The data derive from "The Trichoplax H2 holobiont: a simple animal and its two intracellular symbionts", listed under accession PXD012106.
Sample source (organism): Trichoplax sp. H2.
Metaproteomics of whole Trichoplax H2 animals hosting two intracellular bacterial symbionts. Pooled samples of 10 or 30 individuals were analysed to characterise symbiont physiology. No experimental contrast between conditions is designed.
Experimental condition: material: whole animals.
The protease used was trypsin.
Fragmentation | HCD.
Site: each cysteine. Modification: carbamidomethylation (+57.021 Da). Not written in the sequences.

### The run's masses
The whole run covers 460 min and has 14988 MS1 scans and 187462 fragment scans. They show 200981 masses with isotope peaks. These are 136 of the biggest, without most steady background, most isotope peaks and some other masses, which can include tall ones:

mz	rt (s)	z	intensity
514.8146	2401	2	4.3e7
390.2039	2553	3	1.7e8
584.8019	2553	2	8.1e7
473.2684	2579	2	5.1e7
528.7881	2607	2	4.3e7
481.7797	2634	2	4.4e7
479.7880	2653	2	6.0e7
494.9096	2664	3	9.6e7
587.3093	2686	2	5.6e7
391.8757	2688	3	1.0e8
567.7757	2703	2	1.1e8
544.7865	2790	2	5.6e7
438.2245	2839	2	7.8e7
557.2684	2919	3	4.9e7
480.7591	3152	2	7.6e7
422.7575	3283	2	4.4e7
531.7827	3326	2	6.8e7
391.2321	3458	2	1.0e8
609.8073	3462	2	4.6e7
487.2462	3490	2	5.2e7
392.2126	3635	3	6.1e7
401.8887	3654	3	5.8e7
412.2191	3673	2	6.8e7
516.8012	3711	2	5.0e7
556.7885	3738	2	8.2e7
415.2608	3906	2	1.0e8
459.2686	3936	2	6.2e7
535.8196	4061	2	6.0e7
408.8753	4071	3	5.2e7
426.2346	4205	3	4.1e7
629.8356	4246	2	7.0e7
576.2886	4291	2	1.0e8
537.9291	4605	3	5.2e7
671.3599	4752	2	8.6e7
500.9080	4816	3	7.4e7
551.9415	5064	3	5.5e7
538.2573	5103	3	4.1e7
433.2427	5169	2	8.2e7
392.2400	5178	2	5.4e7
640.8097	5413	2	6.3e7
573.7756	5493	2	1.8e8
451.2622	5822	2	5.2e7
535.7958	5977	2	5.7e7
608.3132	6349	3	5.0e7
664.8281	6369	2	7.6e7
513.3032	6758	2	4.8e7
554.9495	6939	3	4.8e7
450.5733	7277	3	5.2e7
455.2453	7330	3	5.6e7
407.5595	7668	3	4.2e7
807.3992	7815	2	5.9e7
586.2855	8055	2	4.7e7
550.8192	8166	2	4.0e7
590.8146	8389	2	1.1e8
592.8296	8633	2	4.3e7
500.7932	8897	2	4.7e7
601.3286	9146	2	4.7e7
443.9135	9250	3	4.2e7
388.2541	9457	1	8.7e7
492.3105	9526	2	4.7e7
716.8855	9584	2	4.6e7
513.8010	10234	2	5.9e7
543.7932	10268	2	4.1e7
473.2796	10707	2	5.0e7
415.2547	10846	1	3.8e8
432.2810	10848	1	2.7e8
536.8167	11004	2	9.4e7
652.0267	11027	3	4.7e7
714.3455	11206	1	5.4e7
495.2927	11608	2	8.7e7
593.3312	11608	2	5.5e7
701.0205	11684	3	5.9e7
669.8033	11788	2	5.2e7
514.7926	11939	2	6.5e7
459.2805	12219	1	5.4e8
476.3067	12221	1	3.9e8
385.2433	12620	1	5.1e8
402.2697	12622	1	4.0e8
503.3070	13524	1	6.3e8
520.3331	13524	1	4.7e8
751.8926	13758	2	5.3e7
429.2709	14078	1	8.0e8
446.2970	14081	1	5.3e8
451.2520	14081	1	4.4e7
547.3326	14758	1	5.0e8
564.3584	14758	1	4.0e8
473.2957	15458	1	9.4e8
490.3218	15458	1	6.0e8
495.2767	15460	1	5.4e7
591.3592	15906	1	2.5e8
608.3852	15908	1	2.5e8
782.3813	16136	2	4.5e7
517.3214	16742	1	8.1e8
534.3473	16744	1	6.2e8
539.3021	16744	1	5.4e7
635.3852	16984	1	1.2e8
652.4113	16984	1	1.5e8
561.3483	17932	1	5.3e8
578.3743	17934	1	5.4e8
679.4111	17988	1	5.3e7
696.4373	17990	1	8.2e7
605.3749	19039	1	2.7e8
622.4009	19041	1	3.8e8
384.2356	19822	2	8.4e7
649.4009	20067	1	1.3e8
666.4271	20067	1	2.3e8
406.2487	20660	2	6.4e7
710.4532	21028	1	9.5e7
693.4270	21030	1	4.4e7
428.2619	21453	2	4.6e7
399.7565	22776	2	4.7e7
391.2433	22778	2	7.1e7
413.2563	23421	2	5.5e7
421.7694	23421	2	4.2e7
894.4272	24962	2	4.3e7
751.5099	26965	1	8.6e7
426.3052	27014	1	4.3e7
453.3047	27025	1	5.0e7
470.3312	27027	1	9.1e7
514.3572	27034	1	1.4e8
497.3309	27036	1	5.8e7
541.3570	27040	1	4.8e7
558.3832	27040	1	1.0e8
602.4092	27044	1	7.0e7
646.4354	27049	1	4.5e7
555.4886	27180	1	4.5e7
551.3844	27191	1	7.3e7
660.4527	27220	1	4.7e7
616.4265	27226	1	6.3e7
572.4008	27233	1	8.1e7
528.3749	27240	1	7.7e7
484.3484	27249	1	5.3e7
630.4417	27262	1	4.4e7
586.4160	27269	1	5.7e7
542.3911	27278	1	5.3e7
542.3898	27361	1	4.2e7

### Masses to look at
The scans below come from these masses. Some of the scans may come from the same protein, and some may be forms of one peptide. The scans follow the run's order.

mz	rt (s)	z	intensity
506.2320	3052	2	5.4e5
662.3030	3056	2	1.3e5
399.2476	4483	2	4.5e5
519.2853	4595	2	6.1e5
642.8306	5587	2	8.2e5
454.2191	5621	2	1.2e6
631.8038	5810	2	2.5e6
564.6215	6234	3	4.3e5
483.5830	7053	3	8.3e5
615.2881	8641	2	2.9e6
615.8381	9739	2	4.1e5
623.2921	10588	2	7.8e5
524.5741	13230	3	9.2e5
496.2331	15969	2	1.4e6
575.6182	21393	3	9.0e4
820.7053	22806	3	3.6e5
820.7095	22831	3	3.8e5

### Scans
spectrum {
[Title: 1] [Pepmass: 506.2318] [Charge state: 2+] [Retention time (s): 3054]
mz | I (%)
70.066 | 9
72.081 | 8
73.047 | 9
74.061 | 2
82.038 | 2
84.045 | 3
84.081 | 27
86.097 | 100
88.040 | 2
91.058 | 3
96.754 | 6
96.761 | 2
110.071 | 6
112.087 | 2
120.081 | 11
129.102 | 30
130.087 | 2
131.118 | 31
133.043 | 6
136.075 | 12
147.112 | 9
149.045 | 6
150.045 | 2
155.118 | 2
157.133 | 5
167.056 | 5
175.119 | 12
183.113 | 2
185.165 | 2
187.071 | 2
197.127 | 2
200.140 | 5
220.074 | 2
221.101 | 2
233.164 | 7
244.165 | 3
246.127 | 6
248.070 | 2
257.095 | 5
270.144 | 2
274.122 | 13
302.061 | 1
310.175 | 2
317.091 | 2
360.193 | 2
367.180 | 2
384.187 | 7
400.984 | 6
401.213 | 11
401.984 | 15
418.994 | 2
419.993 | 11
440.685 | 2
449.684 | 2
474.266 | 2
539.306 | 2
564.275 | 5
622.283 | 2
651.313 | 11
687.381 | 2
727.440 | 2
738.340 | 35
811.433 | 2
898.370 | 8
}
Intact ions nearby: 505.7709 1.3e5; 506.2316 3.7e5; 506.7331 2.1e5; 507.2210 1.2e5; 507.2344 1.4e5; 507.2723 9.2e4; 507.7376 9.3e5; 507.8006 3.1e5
Fragment matches: imm. L/I (86.097), y6 (738.340), b2 (274.122), y1 (175.119), imm. Y (136.075), y3 (401.213), y5 (651.313), imm. P (70.066), y7 (898.370), y3-NH3 (384.187), a2 (246.127), imm. C(cam) (133.043), y4 (564.275), imm. E-H2O (84.045), y7-H2O^2 (440.685), int CS (248.070), imm. R-NH3 (112.087), y7^2 (449.684), int CS-CO (220.074)
ID: ICSSYPER, probability 0.99
Protein: Myotubularin phosphatase domain-containing protein (TRIADDRAFT_28926, B3S431, Trichoplax adhaerens)

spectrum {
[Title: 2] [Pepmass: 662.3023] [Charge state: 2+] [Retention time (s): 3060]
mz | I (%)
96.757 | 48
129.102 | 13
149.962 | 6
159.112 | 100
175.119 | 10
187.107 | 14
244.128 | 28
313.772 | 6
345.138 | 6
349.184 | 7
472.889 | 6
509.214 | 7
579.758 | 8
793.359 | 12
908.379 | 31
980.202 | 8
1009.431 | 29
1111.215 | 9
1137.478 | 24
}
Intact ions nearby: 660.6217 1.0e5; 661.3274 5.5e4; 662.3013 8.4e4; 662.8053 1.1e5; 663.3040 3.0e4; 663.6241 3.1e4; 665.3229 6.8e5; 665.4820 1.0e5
Fragment matches: a2 (159.112), y8 (908.379), y9 (1009.431), b3 (244.128), y11 (1137.478), b2 (187.107), y7 (793.359), y1 (175.119), y3 (349.184), int GATD (345.138)
ID: SVGATDMNAQSSR, probability 0.99
Protein: Kinesin-like protein (TRIADDRAFT_56826, B3RWP1, Trichoplax adhaerens)

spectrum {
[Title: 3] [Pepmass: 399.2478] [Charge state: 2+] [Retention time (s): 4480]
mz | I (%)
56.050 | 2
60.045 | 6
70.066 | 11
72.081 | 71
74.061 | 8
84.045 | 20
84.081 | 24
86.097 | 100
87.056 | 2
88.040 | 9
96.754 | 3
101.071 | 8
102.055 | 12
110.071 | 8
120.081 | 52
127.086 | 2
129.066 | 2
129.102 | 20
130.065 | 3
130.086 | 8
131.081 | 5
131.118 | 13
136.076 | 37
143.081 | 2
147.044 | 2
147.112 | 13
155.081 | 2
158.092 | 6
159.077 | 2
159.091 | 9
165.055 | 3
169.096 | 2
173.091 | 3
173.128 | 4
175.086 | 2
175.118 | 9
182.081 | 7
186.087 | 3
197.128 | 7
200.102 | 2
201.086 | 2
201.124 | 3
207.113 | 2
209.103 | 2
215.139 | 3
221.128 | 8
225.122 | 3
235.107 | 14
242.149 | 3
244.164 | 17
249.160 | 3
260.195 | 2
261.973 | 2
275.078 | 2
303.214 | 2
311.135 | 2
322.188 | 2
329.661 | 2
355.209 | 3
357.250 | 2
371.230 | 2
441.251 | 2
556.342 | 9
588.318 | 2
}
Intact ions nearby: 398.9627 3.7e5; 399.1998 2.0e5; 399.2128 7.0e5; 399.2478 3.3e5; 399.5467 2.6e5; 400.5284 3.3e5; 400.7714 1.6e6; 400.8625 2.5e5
Fragment matches: no ion series assigned
ID: no reliable match

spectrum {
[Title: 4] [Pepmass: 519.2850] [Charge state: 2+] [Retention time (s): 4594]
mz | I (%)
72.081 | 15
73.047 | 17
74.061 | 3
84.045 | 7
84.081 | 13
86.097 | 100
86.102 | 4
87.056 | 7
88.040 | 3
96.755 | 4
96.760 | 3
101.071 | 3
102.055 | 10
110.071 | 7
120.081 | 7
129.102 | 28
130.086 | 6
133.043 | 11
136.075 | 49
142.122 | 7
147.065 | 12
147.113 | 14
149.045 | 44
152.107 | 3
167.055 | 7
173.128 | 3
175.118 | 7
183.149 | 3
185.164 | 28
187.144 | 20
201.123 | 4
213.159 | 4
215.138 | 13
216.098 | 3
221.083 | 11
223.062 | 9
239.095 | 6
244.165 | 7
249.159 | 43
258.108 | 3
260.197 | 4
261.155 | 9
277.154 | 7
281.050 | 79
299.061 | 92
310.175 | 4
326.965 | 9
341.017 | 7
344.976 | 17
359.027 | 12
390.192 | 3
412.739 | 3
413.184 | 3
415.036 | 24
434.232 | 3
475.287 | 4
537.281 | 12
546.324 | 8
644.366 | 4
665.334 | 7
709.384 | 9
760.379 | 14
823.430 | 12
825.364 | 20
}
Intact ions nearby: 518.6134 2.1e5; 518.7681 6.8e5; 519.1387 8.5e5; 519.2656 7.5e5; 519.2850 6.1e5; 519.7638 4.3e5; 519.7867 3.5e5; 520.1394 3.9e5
Fragment matches: imm. L/I (86.097), imm. Y (136.075), y1-H2O (129.102), a2 (187.144), y1 (147.113), imm. K-NH3 (84.081), b2 (215.138), y7 (823.430), y6 (709.384), y5 (546.324), imm. N (87.056), y1-NH3 (130.086), y4 (475.287), y2 (260.197), imm. T (74.061)
ID: LTNYATNIK, probability 0.99
Protein: Myotubularin phosphatase domain-containing protein (TRIADDRAFT_28926, B3S431, Trichoplax adhaerens)

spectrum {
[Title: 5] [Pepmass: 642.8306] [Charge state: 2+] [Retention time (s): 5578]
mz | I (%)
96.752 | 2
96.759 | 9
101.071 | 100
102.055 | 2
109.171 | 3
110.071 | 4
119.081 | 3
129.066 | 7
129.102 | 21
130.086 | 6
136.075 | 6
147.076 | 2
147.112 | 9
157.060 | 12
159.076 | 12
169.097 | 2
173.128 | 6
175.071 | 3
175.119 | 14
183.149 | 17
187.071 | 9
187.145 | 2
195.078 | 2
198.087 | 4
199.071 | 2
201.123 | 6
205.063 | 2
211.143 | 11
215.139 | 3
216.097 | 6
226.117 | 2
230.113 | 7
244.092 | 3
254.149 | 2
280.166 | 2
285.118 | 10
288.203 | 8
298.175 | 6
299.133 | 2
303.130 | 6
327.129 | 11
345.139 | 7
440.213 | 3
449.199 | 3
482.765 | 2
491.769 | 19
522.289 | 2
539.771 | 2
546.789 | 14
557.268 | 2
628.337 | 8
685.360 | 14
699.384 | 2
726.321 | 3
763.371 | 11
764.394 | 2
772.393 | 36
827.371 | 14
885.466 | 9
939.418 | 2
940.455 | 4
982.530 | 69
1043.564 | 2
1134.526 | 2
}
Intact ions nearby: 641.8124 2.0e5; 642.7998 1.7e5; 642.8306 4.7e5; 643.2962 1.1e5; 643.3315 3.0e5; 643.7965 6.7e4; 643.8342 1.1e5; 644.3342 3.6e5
Fragment matches: imm. Q (101.071), y9 (982.530), y7 (772.393), y9^2 (491.769), y6 (685.360), y1 (175.119), y10-H2O^2 (546.789), b2-H2O (157.060), b3-H2O (285.118), y5 (628.337), y2 (288.203), int PLS (298.175), b3 (303.130), b2 (175.071), a2 (147.076), y9-H2O^2 (482.765), int PLS-H2O (280.166), imm. E (102.055)
ID: SSQPLSGPNELR, probability 0.99
Protein: Myotubularin phosphatase domain-containing protein (TRIADDRAFT_28926, B3S431, Trichoplax adhaerens)

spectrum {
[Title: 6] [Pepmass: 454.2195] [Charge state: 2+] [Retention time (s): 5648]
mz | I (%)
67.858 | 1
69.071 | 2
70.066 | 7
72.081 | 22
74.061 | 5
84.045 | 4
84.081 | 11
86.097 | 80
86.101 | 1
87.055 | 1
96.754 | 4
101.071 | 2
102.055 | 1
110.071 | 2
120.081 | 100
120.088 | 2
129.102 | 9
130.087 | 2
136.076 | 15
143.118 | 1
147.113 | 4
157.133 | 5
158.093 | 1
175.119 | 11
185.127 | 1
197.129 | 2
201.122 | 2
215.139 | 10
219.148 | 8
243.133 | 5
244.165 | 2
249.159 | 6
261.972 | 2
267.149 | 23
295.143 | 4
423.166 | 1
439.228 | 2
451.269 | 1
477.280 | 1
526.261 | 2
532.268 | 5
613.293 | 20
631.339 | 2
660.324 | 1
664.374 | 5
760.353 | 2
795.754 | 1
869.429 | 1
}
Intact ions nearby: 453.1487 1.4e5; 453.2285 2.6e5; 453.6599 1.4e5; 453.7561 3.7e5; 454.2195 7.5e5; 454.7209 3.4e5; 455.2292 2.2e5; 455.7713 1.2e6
Fragment matches: imm. F (120.081), a2 (267.149), y5 (613.293), imm. Y (136.076), y1 (175.119), imm. T (74.061), b2 (295.143), y4 (526.261), y3 (439.228), y1-NH3 (158.093)
ID: FFSSYTR, probability 0.99
Protein: Heat shock protein 90 (TRIADDRAFT_34310, B3SE50, Trichoplax adhaerens)

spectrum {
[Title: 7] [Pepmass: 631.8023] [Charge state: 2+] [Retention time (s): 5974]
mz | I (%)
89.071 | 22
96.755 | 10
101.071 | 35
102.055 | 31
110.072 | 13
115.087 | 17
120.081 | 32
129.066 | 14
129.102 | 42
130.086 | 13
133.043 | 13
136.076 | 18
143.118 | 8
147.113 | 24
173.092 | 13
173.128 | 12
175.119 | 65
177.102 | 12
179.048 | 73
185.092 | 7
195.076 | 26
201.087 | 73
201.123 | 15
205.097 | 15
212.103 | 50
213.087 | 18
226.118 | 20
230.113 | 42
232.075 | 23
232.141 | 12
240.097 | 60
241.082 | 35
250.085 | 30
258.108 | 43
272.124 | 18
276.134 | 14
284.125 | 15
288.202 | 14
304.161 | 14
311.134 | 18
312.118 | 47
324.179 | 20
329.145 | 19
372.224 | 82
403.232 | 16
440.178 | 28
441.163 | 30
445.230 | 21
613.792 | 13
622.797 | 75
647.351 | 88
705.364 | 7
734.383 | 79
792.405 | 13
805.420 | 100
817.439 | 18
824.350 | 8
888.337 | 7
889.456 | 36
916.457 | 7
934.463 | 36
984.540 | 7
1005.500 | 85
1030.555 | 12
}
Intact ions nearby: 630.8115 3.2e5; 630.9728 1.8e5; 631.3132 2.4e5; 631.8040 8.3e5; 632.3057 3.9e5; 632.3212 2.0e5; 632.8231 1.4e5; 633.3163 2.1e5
Fragment matches: y7 (805.420), y5 (647.351), y9 (1005.500), y6 (734.383), precursor-H2O^2 (622.797), int EA (201.087), y1 (175.119), b2-H2O (240.097), b3-NH3 (312.118), b2 (258.108), a2 (230.113), y8 (934.463), b2-NH3 (241.082), a1 (101.071), imm. F (120.081), imm. E (102.055), b4-NH3 (441.163), b4-H2O (440.178), y5^2 (324.179), b3 (329.145), int AEA (272.124), b3-H2O (311.134), y3 (403.232), y2 (304.161), int EA-CO (173.092), int SP (185.092), y8-H2O (916.457)
ID: QEAEASPFVER, probability 0.99
Protein: Heat shock protein 90 (TRIADDRAFT_34310, B3SE50, Trichoplax adhaerens)

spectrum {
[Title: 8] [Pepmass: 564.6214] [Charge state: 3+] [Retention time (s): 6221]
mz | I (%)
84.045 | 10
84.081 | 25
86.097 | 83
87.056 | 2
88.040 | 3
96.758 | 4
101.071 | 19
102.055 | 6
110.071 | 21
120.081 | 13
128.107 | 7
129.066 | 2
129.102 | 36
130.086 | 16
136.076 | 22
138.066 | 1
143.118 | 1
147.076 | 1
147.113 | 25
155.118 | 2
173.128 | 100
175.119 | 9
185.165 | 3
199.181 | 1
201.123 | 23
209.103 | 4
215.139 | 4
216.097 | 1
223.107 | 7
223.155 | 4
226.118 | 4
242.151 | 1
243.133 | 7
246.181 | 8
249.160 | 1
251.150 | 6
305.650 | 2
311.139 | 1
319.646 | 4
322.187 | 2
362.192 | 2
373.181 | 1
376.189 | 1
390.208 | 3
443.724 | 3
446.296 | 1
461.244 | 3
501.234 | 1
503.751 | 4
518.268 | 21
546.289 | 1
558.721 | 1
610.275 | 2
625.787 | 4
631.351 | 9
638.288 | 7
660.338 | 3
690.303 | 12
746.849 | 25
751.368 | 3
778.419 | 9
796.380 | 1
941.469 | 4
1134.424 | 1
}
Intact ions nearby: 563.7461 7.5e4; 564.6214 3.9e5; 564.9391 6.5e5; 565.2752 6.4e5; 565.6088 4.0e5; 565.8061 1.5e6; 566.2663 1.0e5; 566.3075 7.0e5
Fragment matches: imm. L/I (86.097), imm. K-NH3 (84.081), imm. Y (136.076), imm. H (110.071), y5 (518.268), imm. Q (101.071), imm. F (120.081), imm. E-H2O (84.045), y1 (175.119), y7 (778.419), y6 (631.351), b5 (638.288), imm. E (102.055), y8 (941.469), b2-H2O (226.118), b5^2 (319.646), y3 (390.208), a1 (88.040), b6 (751.368), y4 (461.244), b6^2 (376.189), b5-NH3^2 (311.139), int IGA (242.151), y3-NH3 (373.181), b4 (501.234)
ID: DKQEHIYFIGAQSR, probability 0.99
Protein: Heat shock protein 90 (TRIADDRAFT_34310, B3SE50, Trichoplax adhaerens)

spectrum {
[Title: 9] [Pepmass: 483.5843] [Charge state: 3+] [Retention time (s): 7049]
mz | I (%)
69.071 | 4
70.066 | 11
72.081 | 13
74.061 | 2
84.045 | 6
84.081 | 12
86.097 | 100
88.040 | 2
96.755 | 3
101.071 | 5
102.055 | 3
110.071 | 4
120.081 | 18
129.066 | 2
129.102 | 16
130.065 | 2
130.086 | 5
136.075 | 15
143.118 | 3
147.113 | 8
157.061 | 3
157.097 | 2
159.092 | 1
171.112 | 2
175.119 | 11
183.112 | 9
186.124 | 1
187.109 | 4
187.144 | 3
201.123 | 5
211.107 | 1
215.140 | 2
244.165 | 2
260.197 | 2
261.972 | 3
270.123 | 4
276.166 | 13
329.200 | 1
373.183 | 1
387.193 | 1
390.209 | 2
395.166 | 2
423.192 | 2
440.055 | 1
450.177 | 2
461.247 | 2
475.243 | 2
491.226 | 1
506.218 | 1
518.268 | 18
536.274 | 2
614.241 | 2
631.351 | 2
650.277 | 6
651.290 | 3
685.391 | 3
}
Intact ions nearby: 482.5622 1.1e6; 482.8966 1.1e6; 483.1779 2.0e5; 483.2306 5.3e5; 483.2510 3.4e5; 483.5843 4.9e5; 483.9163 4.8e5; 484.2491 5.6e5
Compared with scan 8, this peptide measures about 243.11 Da lighter. The peaks in common include scan 8's y1, y3, y4, y5 and y6. Moved by the same mass: that scan's b5 to 395.166 (b3 here).
Fragment matches: imm. L/I (86.097), y5 (518.268), imm. F (120.081), imm. Y (136.075), y1 (175.119), imm. E-H2O (84.045), a1 (101.071), imm. H (110.071), imm. E (102.055), int IG-CO (143.118), y3 (390.209), int GA (129.066), b3 (395.166), int IG (171.112), y6 (631.351), y4 (461.247), b4-NH3 (491.226), y3-NH3 (373.183)
ID: QEHIYFIGAQSR, probability 0.90
Protein: Heat shock protein 90 (TRIADDRAFT_34310, B3SE50, Trichoplax adhaerens)

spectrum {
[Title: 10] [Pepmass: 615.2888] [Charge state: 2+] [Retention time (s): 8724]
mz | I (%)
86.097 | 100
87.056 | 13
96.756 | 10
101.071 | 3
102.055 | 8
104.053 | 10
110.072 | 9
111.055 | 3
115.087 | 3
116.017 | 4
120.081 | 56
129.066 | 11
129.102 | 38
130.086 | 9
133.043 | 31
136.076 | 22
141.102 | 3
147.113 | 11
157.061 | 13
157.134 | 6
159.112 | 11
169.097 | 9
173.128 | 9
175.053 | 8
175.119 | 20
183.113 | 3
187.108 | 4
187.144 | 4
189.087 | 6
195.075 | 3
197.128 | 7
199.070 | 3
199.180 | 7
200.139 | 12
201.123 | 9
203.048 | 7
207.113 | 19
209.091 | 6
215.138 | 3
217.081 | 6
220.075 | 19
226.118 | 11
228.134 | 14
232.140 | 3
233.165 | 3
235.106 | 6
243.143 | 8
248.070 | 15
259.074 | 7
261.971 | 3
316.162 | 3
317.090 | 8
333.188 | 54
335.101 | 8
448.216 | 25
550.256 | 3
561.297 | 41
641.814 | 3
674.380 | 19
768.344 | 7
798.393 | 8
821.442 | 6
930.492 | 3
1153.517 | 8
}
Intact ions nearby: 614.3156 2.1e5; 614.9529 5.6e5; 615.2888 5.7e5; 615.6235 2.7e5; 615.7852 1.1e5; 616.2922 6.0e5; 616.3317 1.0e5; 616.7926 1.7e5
Fragment matches: no ion series assigned
ID: no confident match
A peptide near this m/z would explain some peaks: CSSLNKGDCFILDTGR (3+, m/z 614.95): y1 (175.119), y2 (232.140), b2 (248.070), y3 (333.188), b3 (335.101), y4 (448.216), y5 (561.297), y6 (674.380)

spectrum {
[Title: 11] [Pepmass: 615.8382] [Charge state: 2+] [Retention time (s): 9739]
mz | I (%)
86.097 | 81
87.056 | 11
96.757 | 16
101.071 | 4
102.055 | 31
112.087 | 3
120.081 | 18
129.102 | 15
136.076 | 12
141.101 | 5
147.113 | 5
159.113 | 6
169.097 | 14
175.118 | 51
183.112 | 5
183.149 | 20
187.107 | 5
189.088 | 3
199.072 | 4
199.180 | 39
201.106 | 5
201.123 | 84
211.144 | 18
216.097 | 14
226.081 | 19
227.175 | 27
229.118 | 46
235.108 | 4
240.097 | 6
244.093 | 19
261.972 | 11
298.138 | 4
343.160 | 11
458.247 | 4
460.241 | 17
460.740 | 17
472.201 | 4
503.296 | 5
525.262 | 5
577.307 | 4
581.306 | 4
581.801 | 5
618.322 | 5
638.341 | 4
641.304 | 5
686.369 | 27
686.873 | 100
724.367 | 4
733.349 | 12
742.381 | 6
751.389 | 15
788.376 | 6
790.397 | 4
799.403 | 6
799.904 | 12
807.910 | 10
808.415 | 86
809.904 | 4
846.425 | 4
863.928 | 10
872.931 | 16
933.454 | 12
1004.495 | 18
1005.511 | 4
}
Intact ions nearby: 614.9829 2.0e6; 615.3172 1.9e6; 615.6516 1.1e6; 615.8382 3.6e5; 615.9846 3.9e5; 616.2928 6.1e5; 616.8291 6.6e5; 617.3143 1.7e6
Fragment matches: imm. L/I (86.097), y1 (175.118), a2 (199.180), b2 (227.175), y9 (1004.495), y6 (733.349), y8 (933.454), imm. N (87.056), y4 (503.296), y5 (618.322), y7 (846.425), imm. R-NH3 (112.087)
ID: LLASIDDNTIR, probability 0.99
Protein: DSBA-like thioredoxin domain-containing protein (TRIADDRAFT_56056, B3RTV0, Trichoplax adhaerens)

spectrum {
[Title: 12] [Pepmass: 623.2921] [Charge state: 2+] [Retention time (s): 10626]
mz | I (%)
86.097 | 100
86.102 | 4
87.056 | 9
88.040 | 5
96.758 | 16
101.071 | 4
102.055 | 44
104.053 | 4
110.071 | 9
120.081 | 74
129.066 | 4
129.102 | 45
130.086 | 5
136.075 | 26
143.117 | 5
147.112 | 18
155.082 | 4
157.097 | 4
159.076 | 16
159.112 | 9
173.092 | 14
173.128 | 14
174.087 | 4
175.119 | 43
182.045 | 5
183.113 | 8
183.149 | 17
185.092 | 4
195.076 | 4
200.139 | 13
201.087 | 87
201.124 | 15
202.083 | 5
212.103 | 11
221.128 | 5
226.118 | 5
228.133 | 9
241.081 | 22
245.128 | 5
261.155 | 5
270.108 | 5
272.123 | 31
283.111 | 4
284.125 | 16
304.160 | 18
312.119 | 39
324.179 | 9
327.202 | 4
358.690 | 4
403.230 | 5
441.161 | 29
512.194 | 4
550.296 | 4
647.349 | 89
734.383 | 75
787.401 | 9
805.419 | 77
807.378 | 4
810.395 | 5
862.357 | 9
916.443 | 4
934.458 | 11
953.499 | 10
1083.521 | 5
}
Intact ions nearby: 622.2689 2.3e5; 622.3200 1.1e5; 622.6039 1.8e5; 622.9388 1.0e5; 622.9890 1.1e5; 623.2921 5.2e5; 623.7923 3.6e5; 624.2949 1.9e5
Relative to scan 7, this peptide measures about 17.02 Da lighter. Shared peaks include scan 7's y1, y2, y3, y5, y5^2, y6, y7 and y8. Shifted by that mass: that scan's b2 to 241.081, b3 to 312.119.
Fragment matches: y5 (647.349), int EA (201.087), y7 (805.419), y6 (734.383), imm. F (120.081), imm. E (102.055), y1 (175.119), b3 (312.119), int AEA (272.123), b4 (441.161), b2 (241.081), y2 (304.160), a3 (284.125), int AS (159.076), int EA-CO (173.092), y8 (934.458), y5^2 (324.179), y7-H2O (787.401), y3 (403.230), int PF (245.128), int SP (185.092), imm. Q (101.071), y4 (550.296), int SP-CO (157.097), y8-H2O (916.443), y6-H2O^2 (358.690), b5 (512.194)
ID: [Gln->pyro-Glu]-QEAEASPFVER, probability 0.99
Protein: Heat shock protein 90 (TRIADDRAFT_34310, B3SE50, Trichoplax adhaerens)

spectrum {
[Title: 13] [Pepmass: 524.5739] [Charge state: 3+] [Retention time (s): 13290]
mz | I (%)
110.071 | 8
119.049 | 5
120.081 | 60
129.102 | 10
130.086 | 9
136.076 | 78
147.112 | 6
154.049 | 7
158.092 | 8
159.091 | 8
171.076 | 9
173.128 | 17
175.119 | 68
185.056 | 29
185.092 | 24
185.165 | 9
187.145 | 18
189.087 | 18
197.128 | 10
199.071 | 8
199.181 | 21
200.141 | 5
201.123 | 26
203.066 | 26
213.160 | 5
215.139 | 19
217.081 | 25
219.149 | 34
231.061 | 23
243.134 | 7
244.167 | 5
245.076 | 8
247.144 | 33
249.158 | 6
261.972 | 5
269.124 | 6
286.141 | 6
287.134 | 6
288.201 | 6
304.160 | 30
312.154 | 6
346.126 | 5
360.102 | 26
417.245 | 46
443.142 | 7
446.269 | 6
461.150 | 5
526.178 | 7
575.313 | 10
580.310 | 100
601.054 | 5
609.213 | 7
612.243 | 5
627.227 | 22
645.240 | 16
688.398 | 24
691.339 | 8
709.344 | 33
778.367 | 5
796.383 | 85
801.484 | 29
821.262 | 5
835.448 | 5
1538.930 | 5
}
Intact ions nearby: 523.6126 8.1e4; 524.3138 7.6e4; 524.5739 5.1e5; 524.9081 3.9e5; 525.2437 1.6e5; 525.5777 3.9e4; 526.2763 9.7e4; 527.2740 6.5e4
Fragment matches: y4 (580.310), y6 (796.383), imm. Y (136.076), y1 (175.119), y3 (417.245), y5 (709.344), y2 (304.160), a2 (203.066), int LS (201.123), b3 (360.102), int SE (217.081), b2 (231.061), int TL (215.139), int TL-CO (187.145), int SE-CO (189.087), int LS-CO (173.128), b6-H2O (645.240), int TL-H2O (197.128), int SE-H2O (199.071), int DE (245.076), y5-H2O (691.339), y1-NH3 (158.092), b4-H2O (443.142), int IE (243.134), y2-NH3 (287.134), int DET (346.126), y6-H2O (778.367), b4 (461.150)
ID: DDETTTLSEYIER, probability 0.99
Protein: Heat shock protein 90 (TRIADDRAFT_34310, B3SE50, Trichoplax adhaerens)

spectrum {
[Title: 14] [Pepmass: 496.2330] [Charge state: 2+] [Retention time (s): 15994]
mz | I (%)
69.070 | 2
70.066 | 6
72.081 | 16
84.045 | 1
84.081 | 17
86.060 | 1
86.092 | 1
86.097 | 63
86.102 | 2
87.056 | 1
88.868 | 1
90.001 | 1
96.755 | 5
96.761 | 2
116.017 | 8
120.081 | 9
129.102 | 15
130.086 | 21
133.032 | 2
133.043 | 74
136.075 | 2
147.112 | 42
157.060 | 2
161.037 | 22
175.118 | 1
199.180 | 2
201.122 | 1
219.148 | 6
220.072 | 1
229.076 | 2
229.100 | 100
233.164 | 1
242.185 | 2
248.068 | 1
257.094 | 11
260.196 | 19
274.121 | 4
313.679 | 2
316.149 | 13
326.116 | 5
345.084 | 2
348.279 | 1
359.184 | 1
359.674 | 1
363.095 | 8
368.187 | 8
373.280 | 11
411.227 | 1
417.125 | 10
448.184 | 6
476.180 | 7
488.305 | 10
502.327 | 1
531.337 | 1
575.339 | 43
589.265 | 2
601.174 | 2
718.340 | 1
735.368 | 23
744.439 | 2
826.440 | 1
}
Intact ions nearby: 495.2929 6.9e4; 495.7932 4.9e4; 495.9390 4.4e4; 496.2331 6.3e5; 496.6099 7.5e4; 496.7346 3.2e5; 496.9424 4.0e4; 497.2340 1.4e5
Fragment matches: no ion series assigned
ID: not identified

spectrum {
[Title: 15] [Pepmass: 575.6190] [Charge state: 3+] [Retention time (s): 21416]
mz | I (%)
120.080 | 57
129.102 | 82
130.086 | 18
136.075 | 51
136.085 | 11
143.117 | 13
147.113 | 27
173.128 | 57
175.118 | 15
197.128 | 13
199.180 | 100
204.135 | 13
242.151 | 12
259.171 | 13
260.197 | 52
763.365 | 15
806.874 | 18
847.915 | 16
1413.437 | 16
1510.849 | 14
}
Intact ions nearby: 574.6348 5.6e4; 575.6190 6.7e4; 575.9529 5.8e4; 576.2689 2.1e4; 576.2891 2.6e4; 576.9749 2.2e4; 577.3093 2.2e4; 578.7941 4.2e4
Fragment matches: no ion series assigned
ID: no reliable match

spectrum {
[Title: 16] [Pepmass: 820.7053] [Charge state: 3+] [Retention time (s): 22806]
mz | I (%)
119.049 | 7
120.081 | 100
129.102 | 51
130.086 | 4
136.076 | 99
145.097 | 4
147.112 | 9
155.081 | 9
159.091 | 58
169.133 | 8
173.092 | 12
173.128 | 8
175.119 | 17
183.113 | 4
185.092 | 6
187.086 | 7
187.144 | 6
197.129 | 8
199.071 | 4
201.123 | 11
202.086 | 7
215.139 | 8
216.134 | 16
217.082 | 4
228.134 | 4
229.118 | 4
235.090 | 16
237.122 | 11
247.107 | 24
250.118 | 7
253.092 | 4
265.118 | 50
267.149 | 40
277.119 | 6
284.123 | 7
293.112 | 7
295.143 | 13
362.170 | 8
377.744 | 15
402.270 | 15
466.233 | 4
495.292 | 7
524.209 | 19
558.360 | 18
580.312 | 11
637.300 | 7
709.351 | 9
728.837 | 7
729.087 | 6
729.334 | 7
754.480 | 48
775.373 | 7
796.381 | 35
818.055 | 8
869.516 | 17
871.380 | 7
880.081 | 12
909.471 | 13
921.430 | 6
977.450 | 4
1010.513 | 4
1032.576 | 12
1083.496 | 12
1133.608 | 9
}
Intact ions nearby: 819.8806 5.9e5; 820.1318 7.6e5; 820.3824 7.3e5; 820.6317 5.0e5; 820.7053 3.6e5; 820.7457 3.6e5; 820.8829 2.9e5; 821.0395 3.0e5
Compared with scan 13, the neutral mass is about 888.39 Da heavier. The peaks in common include scan 13's y1, y4, y5 and y6.
Fragment matches: imm. F (120.081), imm. Y (136.076), a2 (267.149), y6 (796.381), y1 (175.119), b2 (295.143), y7 (909.471), y18^2 (1083.496), y4 (580.312), y5 (709.351), y12^2 isotope (729.334), y12^2 (728.837), y8 (1010.513)
ID: FFSSYTRDDETTTLSEYIER, probability 0.90
Protein: Heat shock protein 90 (TRIADDRAFT_34310, B3SE50, Trichoplax adhaerens)
Probably mixed in: ATESLGDFEVNYTYDPVGVAALK (3+, m/z 820.41): y1 (147.112), b2 (173.092), y4 (402.270), y6 (558.360), y8 (754.480), y10 (1032.576)

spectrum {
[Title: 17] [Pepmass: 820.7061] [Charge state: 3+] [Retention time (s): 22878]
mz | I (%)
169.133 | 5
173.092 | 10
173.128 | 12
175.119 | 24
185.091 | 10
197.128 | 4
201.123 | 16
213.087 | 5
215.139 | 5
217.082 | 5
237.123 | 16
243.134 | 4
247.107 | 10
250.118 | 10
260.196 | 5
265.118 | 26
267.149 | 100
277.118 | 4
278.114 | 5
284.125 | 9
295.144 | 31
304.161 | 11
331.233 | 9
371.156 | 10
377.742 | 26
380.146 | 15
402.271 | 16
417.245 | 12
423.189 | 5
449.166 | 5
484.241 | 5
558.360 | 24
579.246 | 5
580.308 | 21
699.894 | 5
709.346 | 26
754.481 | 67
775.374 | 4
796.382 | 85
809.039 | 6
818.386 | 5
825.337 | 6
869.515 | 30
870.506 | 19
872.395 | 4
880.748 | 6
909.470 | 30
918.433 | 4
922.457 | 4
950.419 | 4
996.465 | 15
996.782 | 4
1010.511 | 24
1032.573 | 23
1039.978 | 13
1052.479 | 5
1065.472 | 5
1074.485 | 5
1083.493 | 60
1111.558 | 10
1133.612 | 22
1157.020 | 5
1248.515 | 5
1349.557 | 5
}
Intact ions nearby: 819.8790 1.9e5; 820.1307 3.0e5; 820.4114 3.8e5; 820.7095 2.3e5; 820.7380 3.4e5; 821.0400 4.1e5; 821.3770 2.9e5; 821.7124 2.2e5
Same precursor as scan 16. Recurring here: that scan's b2, y1, y4, y5, y6, y7, y8 and y18^2.
Fragment matches: a2 (267.149), y6 (796.382), y18^2 (1083.493), b2 (295.144), y7 (909.470), y5 (709.346), int YT (265.118), y8 (1010.511), y1 (175.119), y4 (580.308), int LS (201.123), int YT-CO (237.123), int SEY (380.146), y16^2 (996.465), y17^2 (1039.978), y3 (417.245), int LS-CO (173.128), y2 (304.161), int YT-H2O (247.107), y9 (1111.558), b11 (1349.557), int SE (217.082), y19^2 (1157.020), int TL (215.139), y18-H2O^2 (1074.485), b10 (1248.515), int TL-H2O (197.128), b7-NH3 (872.395), int IE (243.134)
ID: FFSSYTRDDETTTLSEYIER, probability 0.90
Protein: Heat shock protein 90 (TRIADDRAFT_34310, B3SE50, Trichoplax adhaerens)
Probably mixed in: ATESLGDFEVNYTYDPVGVAALK (3+, m/z 820.41): b2 (173.092), y2 (260.196), y3 (331.233), y4 (402.271), y6 (558.360), y8 (754.481), y10 (1032.573), y11 (1133.612)

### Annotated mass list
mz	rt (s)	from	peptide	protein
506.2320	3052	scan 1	ICSSYPER	Myotubularin phosphatase domain-containing protein (B3S431)
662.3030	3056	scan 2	SVGATDMNAQSSR	Kinesin-like protein (B3RWP1)
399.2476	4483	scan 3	unknown	-
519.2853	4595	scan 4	LTNYATNIK	Myotubularin phosphatase domain-containing protein (B3S431)
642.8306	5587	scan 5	SSQPLSGPNELR	Myotubularin phosphatase domain-containing protein (B3S431)
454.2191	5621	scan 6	FFSSYTR	Heat shock protein 90 (B3SE50)
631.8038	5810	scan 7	QEAEASPFVER	Heat shock protein 90 (B3SE50)
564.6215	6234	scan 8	DKQEHIYFIGAQSR	Heat shock protein 90 (B3SE50)
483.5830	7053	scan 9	QEHIYFIGAQSR	Heat shock protein 90 (B3SE50)
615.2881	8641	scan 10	unknown	-
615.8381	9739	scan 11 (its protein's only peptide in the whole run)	LLASIDDNTIR	DSBA-like thioredoxin domain-containing protein (B3RTV0) (rests on one peptide)
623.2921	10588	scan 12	[Gln->pyro-Glu]-QEAEASPFVER	Heat shock protein 90 (B3SE50)
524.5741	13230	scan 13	DDETTTLSEYIER	Heat shock protein 90 (B3SE50)
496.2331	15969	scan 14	unknown	-
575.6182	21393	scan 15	unknown	-
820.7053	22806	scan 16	FFSSYTRDDETTTLSEYIER	Heat shock protein 90 (B3SE50)
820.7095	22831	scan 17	FFSSYTRDDETTTLSEYIER	Heat shock protein 90 (B3SE50)

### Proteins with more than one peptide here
- Scans 1, 4 and 5: 3 peptides of Myotubularin phosphatase domain-containing protein (TRIADDRAFT_28926, B3S431, Trichoplax adhaerens). These scans cover residues 155-162, 203-214 and 239-247 of its 509 residues.
- Scans 6, 7, 8, 9, 12, 13, 16 and 17: 6 peptides of Heat shock protein 90 (TRIADDRAFT_34310, B3SE50, Trichoplax adhaerens). These scans cover residues 175-194 and 197-221 of its 243 residues.